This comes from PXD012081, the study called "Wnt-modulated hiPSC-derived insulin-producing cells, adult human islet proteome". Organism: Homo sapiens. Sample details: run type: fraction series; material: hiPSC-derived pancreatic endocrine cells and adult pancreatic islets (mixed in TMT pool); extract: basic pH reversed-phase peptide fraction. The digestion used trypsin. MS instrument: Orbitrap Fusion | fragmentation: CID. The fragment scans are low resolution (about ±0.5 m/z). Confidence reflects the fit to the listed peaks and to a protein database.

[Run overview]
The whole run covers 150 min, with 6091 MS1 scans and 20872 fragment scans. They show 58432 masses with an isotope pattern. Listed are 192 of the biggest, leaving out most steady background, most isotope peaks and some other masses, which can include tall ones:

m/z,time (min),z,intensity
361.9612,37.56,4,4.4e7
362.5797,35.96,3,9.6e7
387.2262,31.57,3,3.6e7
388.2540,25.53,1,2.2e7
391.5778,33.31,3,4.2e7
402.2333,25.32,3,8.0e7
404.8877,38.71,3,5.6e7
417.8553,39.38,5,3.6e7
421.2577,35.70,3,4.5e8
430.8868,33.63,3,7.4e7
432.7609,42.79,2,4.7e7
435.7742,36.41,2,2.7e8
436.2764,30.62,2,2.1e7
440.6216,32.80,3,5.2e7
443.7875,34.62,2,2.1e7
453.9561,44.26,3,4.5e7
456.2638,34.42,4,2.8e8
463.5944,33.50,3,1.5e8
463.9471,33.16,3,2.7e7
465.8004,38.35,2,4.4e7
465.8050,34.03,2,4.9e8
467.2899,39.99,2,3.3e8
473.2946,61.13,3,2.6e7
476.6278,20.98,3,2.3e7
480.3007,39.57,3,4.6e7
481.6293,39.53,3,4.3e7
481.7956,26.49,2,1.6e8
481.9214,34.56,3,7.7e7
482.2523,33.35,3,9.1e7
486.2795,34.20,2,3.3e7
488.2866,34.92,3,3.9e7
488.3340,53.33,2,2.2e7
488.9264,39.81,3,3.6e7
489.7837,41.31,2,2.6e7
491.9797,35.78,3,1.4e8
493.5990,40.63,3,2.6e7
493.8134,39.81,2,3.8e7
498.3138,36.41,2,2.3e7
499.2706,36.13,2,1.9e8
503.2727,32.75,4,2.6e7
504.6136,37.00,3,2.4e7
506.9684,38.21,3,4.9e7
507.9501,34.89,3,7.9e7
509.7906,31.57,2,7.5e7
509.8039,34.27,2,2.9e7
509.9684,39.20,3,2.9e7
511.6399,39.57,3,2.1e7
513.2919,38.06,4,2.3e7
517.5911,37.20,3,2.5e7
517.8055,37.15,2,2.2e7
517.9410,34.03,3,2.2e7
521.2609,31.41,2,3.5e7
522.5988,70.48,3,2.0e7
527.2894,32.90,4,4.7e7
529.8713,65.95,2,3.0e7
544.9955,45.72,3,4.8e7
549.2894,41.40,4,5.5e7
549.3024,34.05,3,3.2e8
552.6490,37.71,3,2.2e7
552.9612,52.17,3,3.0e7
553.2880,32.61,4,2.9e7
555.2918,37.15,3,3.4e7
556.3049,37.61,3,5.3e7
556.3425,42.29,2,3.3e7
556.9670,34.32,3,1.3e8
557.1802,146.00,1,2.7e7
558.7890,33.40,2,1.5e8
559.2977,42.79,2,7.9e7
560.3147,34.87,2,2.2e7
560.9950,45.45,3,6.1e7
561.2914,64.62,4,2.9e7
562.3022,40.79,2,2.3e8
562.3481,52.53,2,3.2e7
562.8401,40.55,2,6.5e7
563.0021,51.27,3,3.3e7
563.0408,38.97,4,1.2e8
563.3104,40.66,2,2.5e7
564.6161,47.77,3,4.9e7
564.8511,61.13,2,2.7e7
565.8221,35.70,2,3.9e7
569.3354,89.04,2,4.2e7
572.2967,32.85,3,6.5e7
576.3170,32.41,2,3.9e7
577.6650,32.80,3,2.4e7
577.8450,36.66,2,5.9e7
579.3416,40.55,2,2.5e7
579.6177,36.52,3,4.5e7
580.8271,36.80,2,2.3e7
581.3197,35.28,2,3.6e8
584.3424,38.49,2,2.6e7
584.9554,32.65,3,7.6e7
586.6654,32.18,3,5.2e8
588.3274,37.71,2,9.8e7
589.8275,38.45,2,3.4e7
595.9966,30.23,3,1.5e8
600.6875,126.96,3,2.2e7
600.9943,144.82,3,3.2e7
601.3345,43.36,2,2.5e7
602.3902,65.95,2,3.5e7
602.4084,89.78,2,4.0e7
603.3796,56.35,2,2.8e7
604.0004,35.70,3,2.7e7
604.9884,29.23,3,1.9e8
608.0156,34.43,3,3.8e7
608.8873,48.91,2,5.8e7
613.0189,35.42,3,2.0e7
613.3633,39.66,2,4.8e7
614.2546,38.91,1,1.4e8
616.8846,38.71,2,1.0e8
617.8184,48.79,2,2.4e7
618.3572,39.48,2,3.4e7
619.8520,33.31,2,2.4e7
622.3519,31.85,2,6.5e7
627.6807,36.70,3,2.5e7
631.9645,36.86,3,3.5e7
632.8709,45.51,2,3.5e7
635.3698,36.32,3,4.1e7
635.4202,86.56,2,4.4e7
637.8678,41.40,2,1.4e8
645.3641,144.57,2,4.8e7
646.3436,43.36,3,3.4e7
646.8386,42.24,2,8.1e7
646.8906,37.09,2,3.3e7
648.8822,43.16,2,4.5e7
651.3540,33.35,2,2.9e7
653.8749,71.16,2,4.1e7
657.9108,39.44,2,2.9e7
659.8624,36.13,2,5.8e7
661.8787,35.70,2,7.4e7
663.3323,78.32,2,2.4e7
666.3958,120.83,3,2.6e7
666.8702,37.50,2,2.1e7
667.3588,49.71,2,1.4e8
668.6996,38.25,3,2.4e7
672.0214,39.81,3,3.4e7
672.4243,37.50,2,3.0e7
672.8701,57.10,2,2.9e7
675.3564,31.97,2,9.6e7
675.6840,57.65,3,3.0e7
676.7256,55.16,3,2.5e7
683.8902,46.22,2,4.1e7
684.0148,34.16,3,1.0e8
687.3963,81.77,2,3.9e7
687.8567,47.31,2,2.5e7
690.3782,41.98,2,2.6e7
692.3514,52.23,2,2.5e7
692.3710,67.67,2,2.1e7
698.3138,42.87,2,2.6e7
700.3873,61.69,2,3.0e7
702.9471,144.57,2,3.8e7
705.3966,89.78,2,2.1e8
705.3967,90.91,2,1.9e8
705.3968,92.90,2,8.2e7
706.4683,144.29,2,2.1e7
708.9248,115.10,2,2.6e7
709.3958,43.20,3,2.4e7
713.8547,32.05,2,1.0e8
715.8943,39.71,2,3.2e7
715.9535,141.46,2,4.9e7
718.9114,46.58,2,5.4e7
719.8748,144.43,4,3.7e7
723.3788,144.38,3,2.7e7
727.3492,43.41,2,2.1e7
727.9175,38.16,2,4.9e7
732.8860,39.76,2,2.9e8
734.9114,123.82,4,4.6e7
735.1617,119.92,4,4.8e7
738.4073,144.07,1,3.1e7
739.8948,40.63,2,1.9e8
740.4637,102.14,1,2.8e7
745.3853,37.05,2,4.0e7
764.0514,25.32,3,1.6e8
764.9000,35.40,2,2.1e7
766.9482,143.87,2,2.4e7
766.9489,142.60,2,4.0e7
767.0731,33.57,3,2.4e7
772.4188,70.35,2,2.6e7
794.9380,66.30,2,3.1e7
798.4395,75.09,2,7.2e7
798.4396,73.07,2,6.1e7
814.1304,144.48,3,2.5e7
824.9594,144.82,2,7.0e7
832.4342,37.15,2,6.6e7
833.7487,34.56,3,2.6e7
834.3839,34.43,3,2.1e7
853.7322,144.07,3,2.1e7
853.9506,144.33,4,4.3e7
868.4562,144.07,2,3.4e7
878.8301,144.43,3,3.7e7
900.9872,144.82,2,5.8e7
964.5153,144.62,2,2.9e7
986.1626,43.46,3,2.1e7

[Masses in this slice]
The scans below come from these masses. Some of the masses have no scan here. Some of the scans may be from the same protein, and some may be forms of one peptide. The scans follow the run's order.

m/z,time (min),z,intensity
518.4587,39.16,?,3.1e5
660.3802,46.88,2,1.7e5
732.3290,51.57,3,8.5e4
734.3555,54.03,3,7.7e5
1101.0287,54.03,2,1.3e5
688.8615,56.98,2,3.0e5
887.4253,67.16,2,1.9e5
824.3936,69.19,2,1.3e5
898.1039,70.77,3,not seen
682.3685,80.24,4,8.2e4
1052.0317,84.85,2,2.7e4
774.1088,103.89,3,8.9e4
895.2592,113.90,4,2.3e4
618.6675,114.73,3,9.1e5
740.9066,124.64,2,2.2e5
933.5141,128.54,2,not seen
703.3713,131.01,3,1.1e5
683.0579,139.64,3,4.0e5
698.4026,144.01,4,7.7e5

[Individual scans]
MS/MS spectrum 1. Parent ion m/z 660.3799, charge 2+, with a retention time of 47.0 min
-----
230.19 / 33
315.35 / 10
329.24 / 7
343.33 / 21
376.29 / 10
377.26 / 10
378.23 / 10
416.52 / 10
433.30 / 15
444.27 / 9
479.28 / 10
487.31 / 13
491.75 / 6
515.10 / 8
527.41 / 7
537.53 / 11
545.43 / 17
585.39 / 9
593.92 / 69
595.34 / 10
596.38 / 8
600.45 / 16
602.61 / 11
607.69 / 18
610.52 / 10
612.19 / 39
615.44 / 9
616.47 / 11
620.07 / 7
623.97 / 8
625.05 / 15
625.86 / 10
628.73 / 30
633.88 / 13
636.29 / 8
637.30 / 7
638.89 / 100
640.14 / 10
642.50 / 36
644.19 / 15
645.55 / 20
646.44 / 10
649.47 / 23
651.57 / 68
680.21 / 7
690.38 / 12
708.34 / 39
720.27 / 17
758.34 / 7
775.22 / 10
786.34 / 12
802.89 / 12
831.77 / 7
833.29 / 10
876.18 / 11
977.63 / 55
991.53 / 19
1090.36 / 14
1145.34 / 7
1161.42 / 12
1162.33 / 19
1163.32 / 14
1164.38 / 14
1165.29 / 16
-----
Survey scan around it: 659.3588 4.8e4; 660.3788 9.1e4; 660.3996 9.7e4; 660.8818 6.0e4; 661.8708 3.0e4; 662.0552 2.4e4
Fragment assignments: y6 612.19, y9 977.63, b1 343.33, b2 444.27, b3 545.43, b4 708.34, y6-NH3 595.34, y7-NH3 758.34, b3-H2O 527.41, b4-H2O 690.38, a1 315.35, a2 416.52, p-H2O++ 651.57
Rank 1: (tmt)-ITTYPPGSVR [0.99]
Protein: E3 ubiquitin-protein ligase MYCBP2 (MYCBP2, O75592)

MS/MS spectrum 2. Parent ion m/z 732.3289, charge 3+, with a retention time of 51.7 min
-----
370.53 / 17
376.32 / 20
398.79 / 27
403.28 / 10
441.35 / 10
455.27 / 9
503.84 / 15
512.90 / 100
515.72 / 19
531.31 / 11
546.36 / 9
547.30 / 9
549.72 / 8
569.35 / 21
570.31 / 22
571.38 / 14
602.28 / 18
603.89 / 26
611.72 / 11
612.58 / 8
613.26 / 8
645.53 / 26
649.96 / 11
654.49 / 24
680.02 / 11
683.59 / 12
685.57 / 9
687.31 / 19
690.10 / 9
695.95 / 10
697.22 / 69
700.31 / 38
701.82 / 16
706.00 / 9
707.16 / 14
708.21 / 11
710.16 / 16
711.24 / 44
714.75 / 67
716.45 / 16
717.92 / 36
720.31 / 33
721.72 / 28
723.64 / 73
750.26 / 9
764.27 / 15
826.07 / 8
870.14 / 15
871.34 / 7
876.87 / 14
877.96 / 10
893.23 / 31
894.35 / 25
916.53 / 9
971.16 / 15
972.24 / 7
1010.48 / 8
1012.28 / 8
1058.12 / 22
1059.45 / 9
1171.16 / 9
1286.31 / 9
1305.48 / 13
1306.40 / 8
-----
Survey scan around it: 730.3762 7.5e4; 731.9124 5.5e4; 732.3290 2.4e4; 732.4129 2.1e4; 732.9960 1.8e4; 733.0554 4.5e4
Fragment assignments: y4 547.30, y5 707.16, y6 870.14, y11++ 700.31, b3 602.28, b5++ 398.79, b6++ 455.27, b7++ 512.90, b8++ 569.35, b9++ 613.26, b9-H2O++ 603.89, b10-H2O++ 654.49, y6 isotope 871.34
Rank 1: (tmt)-C(cam)PDHGLDLSTYC(cam)QEDR [0.99]
Protein: Tripartite motif-containing protein 44 (TRIM44, Q96DX7)

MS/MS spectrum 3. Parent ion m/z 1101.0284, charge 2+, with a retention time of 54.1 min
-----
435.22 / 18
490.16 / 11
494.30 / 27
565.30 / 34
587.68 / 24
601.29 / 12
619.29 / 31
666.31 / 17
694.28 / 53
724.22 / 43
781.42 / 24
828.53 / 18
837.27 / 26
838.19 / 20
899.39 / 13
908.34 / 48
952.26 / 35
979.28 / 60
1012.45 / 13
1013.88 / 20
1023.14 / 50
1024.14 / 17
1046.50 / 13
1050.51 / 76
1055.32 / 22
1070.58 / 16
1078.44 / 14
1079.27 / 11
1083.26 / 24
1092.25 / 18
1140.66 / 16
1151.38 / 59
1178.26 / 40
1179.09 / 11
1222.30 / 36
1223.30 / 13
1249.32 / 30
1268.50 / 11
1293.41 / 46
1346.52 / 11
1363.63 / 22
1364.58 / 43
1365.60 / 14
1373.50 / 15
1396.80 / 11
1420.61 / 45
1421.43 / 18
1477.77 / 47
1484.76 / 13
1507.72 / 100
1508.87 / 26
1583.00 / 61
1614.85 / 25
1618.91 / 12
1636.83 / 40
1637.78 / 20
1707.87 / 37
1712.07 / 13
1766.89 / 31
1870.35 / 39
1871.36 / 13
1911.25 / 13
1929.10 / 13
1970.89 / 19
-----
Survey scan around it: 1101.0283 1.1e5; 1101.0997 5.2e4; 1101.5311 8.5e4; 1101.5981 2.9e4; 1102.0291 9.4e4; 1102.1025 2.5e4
Fragment assignments: y3 435.22, y5 724.22, y6 837.27, y7 908.34, y8 979.28, y9 1050.51, y10 1178.26, y11 1249.32, y12 1363.63, y13 1420.61, y14 1507.72, y15 1636.83, y16 1707.87, b2 494.30, b3 565.30, b4 694.28, b5 781.42, b7 952.26, b8 1023.14, b9 1151.38, b10 1222.30, b11 1293.41, b12 1364.58, b13 1477.77, b15 1766.89, a4 666.31, b12-H2O or y12-NH3 1346.52, p-H2O++ 1092.25, b8 isotope 1024.14, y10 isotope 1179.09, b10 isotope 1223.30, b12 isotope 1365.60, y13 isotope 1421.43, y14 isotope 1508.87
Rank 1: (tmt)-TYAESGNAQAAAIC(cam)EYPR [0.99]
Protein: Peroxidasin homolog (PXDN, Q92626)

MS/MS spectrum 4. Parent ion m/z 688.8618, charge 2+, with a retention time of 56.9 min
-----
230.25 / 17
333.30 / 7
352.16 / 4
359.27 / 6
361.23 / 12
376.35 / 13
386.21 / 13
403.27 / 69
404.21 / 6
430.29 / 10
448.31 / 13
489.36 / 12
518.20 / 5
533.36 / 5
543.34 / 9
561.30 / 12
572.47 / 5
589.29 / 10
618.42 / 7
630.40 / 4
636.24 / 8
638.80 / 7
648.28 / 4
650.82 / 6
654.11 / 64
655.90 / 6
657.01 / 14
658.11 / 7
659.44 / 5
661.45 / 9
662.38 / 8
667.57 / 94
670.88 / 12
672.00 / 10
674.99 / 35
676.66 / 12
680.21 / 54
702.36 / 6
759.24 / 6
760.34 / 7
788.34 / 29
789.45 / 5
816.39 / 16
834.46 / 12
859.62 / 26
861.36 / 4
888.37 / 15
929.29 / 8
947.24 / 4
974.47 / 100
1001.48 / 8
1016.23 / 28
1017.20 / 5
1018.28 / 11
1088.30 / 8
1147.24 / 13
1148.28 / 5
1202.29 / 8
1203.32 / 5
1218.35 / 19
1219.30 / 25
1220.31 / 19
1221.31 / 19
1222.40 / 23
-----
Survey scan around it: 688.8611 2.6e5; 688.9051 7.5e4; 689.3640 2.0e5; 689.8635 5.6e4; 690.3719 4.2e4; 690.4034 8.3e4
Fragment assignments: y3 403.27, y4 518.20, y5 589.29, y6 702.36, y7 816.39, y8 929.29, b1 361.23, b2 448.31, b3 561.30, b5 788.34, b6 859.62, b7 974.47, y3-NH3 386.21, b2-H2O 430.29, b3-H2O 543.34, a1 333.30, a3 533.36, p-H2O++ 680.21, y3 isotope 404.21, b5 isotope 789.45
Rank 1: (tmt)-MSLNIADNNR [0.99]
Protein: E3 ubiquitin-protein ligase AMFR (AMFR, Q9UKV5)

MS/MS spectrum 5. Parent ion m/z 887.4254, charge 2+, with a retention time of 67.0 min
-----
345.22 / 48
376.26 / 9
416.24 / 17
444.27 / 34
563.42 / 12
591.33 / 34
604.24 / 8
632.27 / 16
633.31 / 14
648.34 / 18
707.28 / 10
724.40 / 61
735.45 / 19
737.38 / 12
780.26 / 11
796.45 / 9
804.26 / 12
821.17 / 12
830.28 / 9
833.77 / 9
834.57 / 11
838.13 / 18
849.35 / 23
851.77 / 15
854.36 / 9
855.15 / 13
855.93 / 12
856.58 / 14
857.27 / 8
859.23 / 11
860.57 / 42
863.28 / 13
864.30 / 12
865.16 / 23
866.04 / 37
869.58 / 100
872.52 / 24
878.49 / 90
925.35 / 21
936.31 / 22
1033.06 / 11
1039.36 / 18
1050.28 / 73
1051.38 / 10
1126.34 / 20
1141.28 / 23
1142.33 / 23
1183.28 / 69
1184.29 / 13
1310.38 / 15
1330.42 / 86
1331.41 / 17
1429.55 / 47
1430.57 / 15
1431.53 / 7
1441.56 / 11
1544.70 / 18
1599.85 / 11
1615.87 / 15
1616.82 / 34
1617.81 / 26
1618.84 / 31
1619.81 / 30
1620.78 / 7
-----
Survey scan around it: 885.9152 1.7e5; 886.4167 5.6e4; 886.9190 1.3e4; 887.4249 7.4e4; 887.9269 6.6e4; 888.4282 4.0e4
Fragment assignments: y6 724.40, y7 838.13, y8 925.35, y9 1039.36, y10 1126.34, y11 1183.28, y12 1330.42, y13 1429.55, b1 345.22, b2 444.27, b3 591.33, b4 648.34, b5 735.45, b6 849.35, b7 936.31, b8 1050.28, b10 1310.38, b11 1441.56, b13 1599.85, a2 416.24, a5 or y6-NH3 707.28, p-H2O++ 878.49, b8 isotope 1051.38, y11 isotope 1184.29, y12 isotope 1331.41, y13 isotope 1430.57
Rank 1: (tmt)-DVFGSNSNPYMGTR [0.99]
Protein: Midasin (MDN1, Q9NU22)

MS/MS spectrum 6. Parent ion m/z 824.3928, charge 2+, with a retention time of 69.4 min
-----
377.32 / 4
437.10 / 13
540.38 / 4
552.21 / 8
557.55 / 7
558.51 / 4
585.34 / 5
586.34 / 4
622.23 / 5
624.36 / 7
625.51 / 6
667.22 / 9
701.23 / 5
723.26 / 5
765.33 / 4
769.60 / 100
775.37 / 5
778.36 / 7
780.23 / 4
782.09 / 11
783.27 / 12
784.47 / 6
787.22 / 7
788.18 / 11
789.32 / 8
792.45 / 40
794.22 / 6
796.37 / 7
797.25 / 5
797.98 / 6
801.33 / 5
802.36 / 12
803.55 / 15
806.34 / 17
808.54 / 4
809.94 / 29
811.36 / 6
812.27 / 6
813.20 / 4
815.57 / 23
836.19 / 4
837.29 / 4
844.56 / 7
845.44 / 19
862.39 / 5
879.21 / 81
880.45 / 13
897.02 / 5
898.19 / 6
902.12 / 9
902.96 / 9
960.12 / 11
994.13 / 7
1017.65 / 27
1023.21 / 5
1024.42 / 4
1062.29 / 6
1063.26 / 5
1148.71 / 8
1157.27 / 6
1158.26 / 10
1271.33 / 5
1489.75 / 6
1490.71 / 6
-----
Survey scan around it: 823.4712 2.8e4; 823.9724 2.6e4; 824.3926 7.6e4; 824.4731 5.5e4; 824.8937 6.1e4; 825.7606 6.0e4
Fragment assignments: y7 782.09, y8 879.21, y11 1271.33, b8 1157.27
Rank 1: (tmt)-FYNDPAGYAMNR [0.99]
Protein: E3 ubiquitin-protein ligase MYCBP2 (MYCBP2, O75592)

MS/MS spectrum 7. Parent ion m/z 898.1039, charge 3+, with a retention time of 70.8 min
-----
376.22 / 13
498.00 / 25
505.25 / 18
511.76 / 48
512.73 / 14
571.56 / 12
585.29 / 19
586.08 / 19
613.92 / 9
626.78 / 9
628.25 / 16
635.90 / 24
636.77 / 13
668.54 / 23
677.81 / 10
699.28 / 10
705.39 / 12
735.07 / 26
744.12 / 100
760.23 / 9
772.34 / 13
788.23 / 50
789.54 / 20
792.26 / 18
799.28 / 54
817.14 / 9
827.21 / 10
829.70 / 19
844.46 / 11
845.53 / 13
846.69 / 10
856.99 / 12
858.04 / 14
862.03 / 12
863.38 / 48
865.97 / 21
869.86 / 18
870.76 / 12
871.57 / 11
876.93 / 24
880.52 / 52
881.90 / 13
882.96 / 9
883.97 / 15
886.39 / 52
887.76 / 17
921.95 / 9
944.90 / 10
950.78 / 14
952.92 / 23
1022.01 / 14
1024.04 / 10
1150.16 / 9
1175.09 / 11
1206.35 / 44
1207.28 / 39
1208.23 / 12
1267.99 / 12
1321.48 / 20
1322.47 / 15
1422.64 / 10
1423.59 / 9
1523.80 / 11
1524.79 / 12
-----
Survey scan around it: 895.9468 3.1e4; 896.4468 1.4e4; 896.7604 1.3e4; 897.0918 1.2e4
Fragment assignments: y1 376.22, y2 505.25, y4 705.39, y5 792.26, y9 1206.35, y10 1321.48, y11 1422.64, y12 1523.80, y15++ 952.92, b4 628.25, b5 788.23, b7++ 511.76, b8++ 585.29, b11++ 744.12, b12++ 772.34, b13++ 829.70, b15++ 950.78, a5 760.23, b9++ or y15+++ 635.90, y9 isotope 1207.28, y10 isotope 1322.47, y11 isotope 1423.59, y12 isotope 1524.79
Rank 1: (tmt)-DSPVC(cam)PHFTTN(deam)GNENSSIEK(tmt) [0.90]
Protein: Lipopolysaccharide-responsive and beige-like anchor protein (LRBA, P50851)

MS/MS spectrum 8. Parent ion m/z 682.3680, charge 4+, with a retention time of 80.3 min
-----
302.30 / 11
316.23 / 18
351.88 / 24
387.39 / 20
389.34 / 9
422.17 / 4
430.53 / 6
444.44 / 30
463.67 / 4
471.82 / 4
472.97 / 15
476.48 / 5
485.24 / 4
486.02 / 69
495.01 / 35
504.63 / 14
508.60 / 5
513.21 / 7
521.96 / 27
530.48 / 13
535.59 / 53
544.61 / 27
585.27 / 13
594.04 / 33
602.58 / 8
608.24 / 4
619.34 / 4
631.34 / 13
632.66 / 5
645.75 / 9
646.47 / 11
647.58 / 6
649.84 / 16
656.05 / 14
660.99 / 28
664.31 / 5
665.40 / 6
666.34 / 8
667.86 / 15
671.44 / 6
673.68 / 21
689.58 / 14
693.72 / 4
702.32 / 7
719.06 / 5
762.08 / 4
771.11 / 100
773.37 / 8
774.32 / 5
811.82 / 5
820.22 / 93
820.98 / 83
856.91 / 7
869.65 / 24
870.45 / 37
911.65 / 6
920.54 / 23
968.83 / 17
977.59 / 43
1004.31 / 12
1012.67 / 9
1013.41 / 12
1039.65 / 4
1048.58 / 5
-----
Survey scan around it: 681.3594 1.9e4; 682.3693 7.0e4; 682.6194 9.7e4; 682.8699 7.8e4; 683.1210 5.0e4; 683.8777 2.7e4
Fragment assignments: y3 389.34, y5 619.34, y8++ 602.58, y10++ 689.58, y11++ 771.11, y12++ 820.22, y14++ 920.54, y15++ 977.59, y16++ 1013.41, y17++ 1048.58, b3 631.34, b3++ 316.23, b4 702.32, b4++ 351.88, b5 773.37, b5++ 387.39, b6++ 444.44, b7++ 495.01, b8++ 544.61, b9++ 594.04, b11++ 719.06, y13++ or b6-NH3 870.45, b5 isotope 774.32
Rank 1: (tmt)-YTHAANTVVYSSNK(tmt)IDDTIR [0.99]
Protein: WD repeat-containing protein 82 (WDR82, Q6UXN9)

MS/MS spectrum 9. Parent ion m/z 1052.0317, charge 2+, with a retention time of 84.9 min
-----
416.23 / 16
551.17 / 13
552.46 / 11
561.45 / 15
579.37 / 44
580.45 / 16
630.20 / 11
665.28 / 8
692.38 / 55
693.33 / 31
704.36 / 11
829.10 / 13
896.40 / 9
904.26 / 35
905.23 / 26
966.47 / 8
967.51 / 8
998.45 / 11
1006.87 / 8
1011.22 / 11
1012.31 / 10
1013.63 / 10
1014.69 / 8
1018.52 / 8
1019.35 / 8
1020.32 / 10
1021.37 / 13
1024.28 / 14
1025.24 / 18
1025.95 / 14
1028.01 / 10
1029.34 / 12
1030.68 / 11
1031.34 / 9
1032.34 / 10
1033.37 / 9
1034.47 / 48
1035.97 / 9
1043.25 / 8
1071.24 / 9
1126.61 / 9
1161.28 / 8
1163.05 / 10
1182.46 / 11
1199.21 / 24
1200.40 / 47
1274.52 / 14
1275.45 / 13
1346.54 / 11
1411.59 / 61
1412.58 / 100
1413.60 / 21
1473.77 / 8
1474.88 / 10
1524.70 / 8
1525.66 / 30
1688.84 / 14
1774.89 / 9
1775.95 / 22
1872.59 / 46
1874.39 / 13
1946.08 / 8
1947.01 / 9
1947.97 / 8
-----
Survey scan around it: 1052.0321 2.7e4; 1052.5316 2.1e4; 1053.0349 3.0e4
Fragment assignments: y6 630.20, y8 829.10, y13 1411.59, y14 1524.70, y16 1774.89, b2 416.23, b3 579.37, b4 692.38, b6 904.26, b9 1274.52, b11 1473.77, y11-NH3 1182.46, b3-H2O 561.45, a3 551.17, p-H2O++ 1043.25, b3 isotope 580.45, b4 isotope 693.33, b6 isotope 905.23, b9 isotope 1275.45, b11 isotope 1474.88
Rank 1: (tmt)-VSYIPDEQIAQGPEN(deam)GR [0.65]
Protein: Insulin-like growth factor 2 mRNA-binding protein 1 (IGF2BP1, Q9NZI8), if the peptide is right

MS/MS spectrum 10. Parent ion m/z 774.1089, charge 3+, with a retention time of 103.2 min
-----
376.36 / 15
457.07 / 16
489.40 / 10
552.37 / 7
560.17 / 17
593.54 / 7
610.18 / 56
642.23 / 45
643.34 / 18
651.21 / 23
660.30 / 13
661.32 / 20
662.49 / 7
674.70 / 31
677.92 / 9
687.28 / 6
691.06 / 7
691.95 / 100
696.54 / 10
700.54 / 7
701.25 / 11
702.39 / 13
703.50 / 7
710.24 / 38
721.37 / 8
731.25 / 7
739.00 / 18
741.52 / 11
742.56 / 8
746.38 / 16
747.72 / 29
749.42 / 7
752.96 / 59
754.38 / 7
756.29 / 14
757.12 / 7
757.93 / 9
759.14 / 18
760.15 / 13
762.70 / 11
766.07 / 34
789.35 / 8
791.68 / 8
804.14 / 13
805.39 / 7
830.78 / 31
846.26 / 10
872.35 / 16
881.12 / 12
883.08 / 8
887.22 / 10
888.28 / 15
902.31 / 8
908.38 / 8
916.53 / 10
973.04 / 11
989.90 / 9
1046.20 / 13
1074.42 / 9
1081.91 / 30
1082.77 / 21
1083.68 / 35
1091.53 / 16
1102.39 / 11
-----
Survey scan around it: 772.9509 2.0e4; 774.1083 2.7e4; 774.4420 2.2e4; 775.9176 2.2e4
Fragment assignments: y1 376.36, y2 489.40, y3 560.17, y4 661.32, y5 789.35, y6 902.31, y8 1102.39, y13++ 989.90, b2 457.07, b4 746.38, b6++ 610.18, b7++ 674.70, b8++ 710.24, b9++ 766.07, b10++ 830.78, b11++ 881.12, b12++ 916.53, b13++ 973.04, y4 isotope 662.49
Rank 1: (tmt)-LNC(cam)EK(tmt)DEAIQTALK(tmt) [0.99]
Protein: RB1-inducible coiled-coil protein 1 (RB1CC1, Q8TDY2)

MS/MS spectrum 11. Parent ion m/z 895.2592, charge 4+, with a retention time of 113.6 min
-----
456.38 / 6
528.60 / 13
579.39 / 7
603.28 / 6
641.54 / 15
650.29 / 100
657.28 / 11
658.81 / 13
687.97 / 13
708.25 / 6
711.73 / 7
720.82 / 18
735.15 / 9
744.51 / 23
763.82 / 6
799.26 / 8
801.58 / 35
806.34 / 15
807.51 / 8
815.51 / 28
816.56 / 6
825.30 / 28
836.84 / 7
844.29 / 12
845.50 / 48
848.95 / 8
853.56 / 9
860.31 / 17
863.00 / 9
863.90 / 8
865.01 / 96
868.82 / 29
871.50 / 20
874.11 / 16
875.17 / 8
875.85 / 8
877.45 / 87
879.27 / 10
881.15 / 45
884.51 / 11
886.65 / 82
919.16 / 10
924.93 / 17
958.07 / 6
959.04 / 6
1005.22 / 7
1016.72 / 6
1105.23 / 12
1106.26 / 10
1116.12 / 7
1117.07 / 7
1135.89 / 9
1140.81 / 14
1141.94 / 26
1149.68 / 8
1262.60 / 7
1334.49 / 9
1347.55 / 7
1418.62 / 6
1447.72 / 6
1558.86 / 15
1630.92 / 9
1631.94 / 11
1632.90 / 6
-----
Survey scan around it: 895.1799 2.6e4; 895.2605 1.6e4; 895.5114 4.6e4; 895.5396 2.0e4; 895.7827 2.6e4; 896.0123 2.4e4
Fragment assignments: y8 806.34, y14 1347.55, y15 1418.62, y17 1630.92, b6++ 528.60, b8++ 641.54, b10++ 868.82, b14+++ 720.82, b15++ 1116.12, b15+++ 744.51, b17+++ 801.58, b18+++ 825.30, b19+++ 844.29, b21+++ 924.93, b24+++ 1016.72, y8 isotope 807.51
Rank 1: (tmt)-AATPQK(tmt)PEPK(tmt)PDIVAGNAGEITSSVVASR [0.98]
Protein: Oligophrenin-1 (OPHN1, O60890)

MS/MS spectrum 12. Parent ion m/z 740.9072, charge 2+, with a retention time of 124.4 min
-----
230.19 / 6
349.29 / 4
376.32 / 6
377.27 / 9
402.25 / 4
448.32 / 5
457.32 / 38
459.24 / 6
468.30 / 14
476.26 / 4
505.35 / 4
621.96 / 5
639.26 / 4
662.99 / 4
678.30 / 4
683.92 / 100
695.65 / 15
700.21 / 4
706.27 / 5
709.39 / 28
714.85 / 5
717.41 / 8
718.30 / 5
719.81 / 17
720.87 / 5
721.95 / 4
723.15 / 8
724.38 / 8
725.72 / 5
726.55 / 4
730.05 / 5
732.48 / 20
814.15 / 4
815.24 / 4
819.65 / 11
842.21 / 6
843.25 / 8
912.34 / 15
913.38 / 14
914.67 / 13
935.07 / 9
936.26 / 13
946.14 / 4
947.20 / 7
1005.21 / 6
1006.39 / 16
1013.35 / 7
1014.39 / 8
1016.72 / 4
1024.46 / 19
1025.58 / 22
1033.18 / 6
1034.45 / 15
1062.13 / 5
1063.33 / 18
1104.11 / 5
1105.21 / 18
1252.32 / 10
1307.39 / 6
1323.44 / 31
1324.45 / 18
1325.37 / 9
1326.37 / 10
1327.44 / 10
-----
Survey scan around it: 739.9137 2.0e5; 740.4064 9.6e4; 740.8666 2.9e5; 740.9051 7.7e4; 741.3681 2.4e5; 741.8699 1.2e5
Fragment assignments: nothing assigned
Rank 1: unassigned

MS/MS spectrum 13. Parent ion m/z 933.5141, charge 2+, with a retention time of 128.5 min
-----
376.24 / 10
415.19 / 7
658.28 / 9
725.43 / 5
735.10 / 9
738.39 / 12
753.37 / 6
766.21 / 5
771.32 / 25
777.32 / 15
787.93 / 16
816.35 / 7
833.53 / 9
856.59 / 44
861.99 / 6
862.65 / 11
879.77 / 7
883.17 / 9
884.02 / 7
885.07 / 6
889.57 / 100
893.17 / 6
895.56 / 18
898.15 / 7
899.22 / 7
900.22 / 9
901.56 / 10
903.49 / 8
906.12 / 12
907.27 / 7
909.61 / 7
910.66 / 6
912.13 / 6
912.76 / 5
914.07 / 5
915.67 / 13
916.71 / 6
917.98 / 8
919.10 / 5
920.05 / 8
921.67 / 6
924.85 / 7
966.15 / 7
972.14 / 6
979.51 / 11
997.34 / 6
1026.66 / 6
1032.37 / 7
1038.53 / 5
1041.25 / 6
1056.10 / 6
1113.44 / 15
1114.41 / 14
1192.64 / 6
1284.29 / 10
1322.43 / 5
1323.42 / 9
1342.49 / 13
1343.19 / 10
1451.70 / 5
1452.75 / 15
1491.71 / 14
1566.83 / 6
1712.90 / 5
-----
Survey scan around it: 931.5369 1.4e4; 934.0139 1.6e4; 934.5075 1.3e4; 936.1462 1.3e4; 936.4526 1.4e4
Fragment assignments: y1 376.24, y4 766.21, y5 895.56, y7 1113.44, y10 1451.70, b2 415.19, b5 753.37, b6 900.22, a5 725.43
Rank 1: (tmt)-ANPQLFAEFQDK(tmt) [0.90]
Protein: Sal-like protein 4 (SALL4, Q9UJQ4)

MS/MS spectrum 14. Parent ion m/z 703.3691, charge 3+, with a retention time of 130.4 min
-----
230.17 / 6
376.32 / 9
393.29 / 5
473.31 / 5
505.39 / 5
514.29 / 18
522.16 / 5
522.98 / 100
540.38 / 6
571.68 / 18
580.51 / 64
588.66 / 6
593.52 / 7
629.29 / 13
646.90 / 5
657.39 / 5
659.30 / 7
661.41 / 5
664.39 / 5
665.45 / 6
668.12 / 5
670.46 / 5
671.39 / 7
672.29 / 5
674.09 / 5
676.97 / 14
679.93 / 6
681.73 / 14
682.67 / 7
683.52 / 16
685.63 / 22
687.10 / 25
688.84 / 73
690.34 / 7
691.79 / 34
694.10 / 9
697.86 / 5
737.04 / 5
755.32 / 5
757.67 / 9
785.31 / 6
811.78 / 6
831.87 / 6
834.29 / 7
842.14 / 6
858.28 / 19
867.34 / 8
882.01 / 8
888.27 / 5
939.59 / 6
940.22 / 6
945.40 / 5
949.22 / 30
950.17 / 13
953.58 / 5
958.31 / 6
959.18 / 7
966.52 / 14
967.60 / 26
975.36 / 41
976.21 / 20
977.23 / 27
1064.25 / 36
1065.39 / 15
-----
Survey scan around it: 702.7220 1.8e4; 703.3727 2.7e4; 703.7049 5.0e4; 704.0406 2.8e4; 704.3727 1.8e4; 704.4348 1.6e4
Fragment assignments: y8++ 522.98, y9++ 580.51, y13++ 858.28, b3 687.10, b4 834.29, b5 949.22, b6 1064.25, b11++ 882.01, b13++ 967.60, b2-H2O 522.16, b10-H2O++ 694.10, y9-NH3++ or y9-H2O++ 571.68, y10-NH3++ or y10-H2O++ 629.29, b5 isotope 950.17, b6 isotope 1065.39
Rank 1: (tmt)-YFFFDDGNGLK(tmt)GNR [0.95]
Protein: Signal peptidase complex subunit 3 (SPCS3, P61009)

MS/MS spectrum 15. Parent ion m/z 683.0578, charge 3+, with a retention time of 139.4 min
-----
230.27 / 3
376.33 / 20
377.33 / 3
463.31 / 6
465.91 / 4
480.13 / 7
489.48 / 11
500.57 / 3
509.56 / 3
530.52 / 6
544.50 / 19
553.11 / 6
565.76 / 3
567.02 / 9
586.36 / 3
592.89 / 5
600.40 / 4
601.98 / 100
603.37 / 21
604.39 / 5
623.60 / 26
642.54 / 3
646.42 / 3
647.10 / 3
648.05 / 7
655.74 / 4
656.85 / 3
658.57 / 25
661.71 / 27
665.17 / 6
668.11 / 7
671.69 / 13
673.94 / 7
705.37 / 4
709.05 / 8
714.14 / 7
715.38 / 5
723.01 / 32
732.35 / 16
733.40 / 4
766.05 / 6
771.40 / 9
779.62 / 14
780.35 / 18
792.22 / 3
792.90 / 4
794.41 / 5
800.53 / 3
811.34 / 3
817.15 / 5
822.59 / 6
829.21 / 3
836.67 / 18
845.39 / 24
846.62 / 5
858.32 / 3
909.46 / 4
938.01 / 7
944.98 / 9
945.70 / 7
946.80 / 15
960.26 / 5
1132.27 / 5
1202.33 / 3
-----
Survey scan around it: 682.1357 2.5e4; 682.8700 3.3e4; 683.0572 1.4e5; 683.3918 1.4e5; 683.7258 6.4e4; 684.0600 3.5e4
Fragment assignments: y1 376.33, y2 489.48, y3 603.37, y4 732.35, y5 845.39, b6 811.34, b8++ 544.50, b9++ 601.98, b10++ 658.57, b11++ 723.01, b12++ 780.35, b13++ 836.67, y3-NH3 586.36, b6-NH3 794.41, b12-NH3++ or b12-H2O++ 771.40, y1 isotope 377.33, y3 isotope 604.39, y4 isotope 733.40
Rank 1: (tmt)-RIPSGAFEDLENLK(tmt) [0.99]
Protein: Peroxidasin homolog (PXDN, Q92626)

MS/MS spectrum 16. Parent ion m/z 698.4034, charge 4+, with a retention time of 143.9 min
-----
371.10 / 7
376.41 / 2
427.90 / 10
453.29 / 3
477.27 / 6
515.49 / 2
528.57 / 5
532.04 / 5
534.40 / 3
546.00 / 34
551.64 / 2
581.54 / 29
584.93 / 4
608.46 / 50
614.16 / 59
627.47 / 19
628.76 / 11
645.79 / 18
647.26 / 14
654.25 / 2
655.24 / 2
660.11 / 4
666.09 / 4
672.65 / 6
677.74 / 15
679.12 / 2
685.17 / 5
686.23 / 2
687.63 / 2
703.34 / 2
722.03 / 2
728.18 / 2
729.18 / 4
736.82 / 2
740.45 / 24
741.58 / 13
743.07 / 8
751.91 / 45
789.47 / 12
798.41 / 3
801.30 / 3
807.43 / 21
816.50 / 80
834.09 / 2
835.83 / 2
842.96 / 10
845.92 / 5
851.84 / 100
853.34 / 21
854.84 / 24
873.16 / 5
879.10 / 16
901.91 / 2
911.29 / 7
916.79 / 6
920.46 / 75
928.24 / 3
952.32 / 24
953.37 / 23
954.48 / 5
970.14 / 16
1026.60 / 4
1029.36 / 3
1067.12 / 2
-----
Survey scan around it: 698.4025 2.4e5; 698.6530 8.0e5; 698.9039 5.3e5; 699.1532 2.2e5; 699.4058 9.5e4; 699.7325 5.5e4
Fragment assignments: nothing assigned
Rank 1: no reliable match

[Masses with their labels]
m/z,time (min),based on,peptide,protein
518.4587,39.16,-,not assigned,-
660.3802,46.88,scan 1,(tmt)-ITTYPPGSVR,MYCBP2
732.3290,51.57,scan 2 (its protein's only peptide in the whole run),(tmt)-C(cam)PDHGLDLSTYC(cam)QEDR,TRIM44 (rests on one peptide)
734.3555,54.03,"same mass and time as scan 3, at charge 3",(tmt)-TYAESGNAQAAAIC(cam)EYPR,PXDN
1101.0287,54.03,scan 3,(tmt)-TYAESGNAQAAAIC(cam)EYPR,PXDN
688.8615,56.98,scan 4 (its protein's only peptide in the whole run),(tmt)-MSLNIADNNR,AMFR (rests on one peptide)
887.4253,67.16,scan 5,(tmt)-DVFGSNSNPYMGTR,MDN1
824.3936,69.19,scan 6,(tmt)-FYNDPAGYAMNR,MYCBP2
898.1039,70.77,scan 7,(tmt)-DSPVC(cam)PHFTTN(deam)GNENSSIEK(tmt),LRBA
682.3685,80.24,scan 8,(tmt)-YTHAANTVVYSSNK(tmt)IDDTIR,WDR82
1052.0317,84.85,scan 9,(tmt)-VSYIPDEQIAQGPEN(deam)GR (uncertain),"IGF2BP1, if the peptide is right"
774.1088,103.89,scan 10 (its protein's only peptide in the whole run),(tmt)-LNC(cam)EK(tmt)DEAIQTALK(tmt),RB1CC1 (rests on one peptide)
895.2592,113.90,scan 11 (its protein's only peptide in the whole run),(tmt)-AATPQK(tmt)PEPK(tmt)PDIVAGNAGEITSSVVASR,OPHN1 (rests on one peptide)
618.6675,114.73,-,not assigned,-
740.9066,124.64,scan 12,not assigned,-
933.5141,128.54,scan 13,(tmt)-ANPQLFAEFQDK(tmt),SALL4
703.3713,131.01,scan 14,(tmt)-YFFFDDGNGLK(tmt)GNR,SPCS3
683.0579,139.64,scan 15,(tmt)-RIPSGAFEDLENLK(tmt),PXDN
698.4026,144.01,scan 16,not assigned,-

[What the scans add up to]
- Scans 1 and 6: 2 peptides of E3 ubiquitin-protein ligase MYCBP2 (MYCBP2, O75592). These scans cover residues 926-935 and 4527-4538 of its 4678 residues.
- Scans 3 and 15: 2 peptides of Peroxidasin homolog (PXDN, Q92626). These scans cover residues 100-113 and 209-226 of its 1479 residues.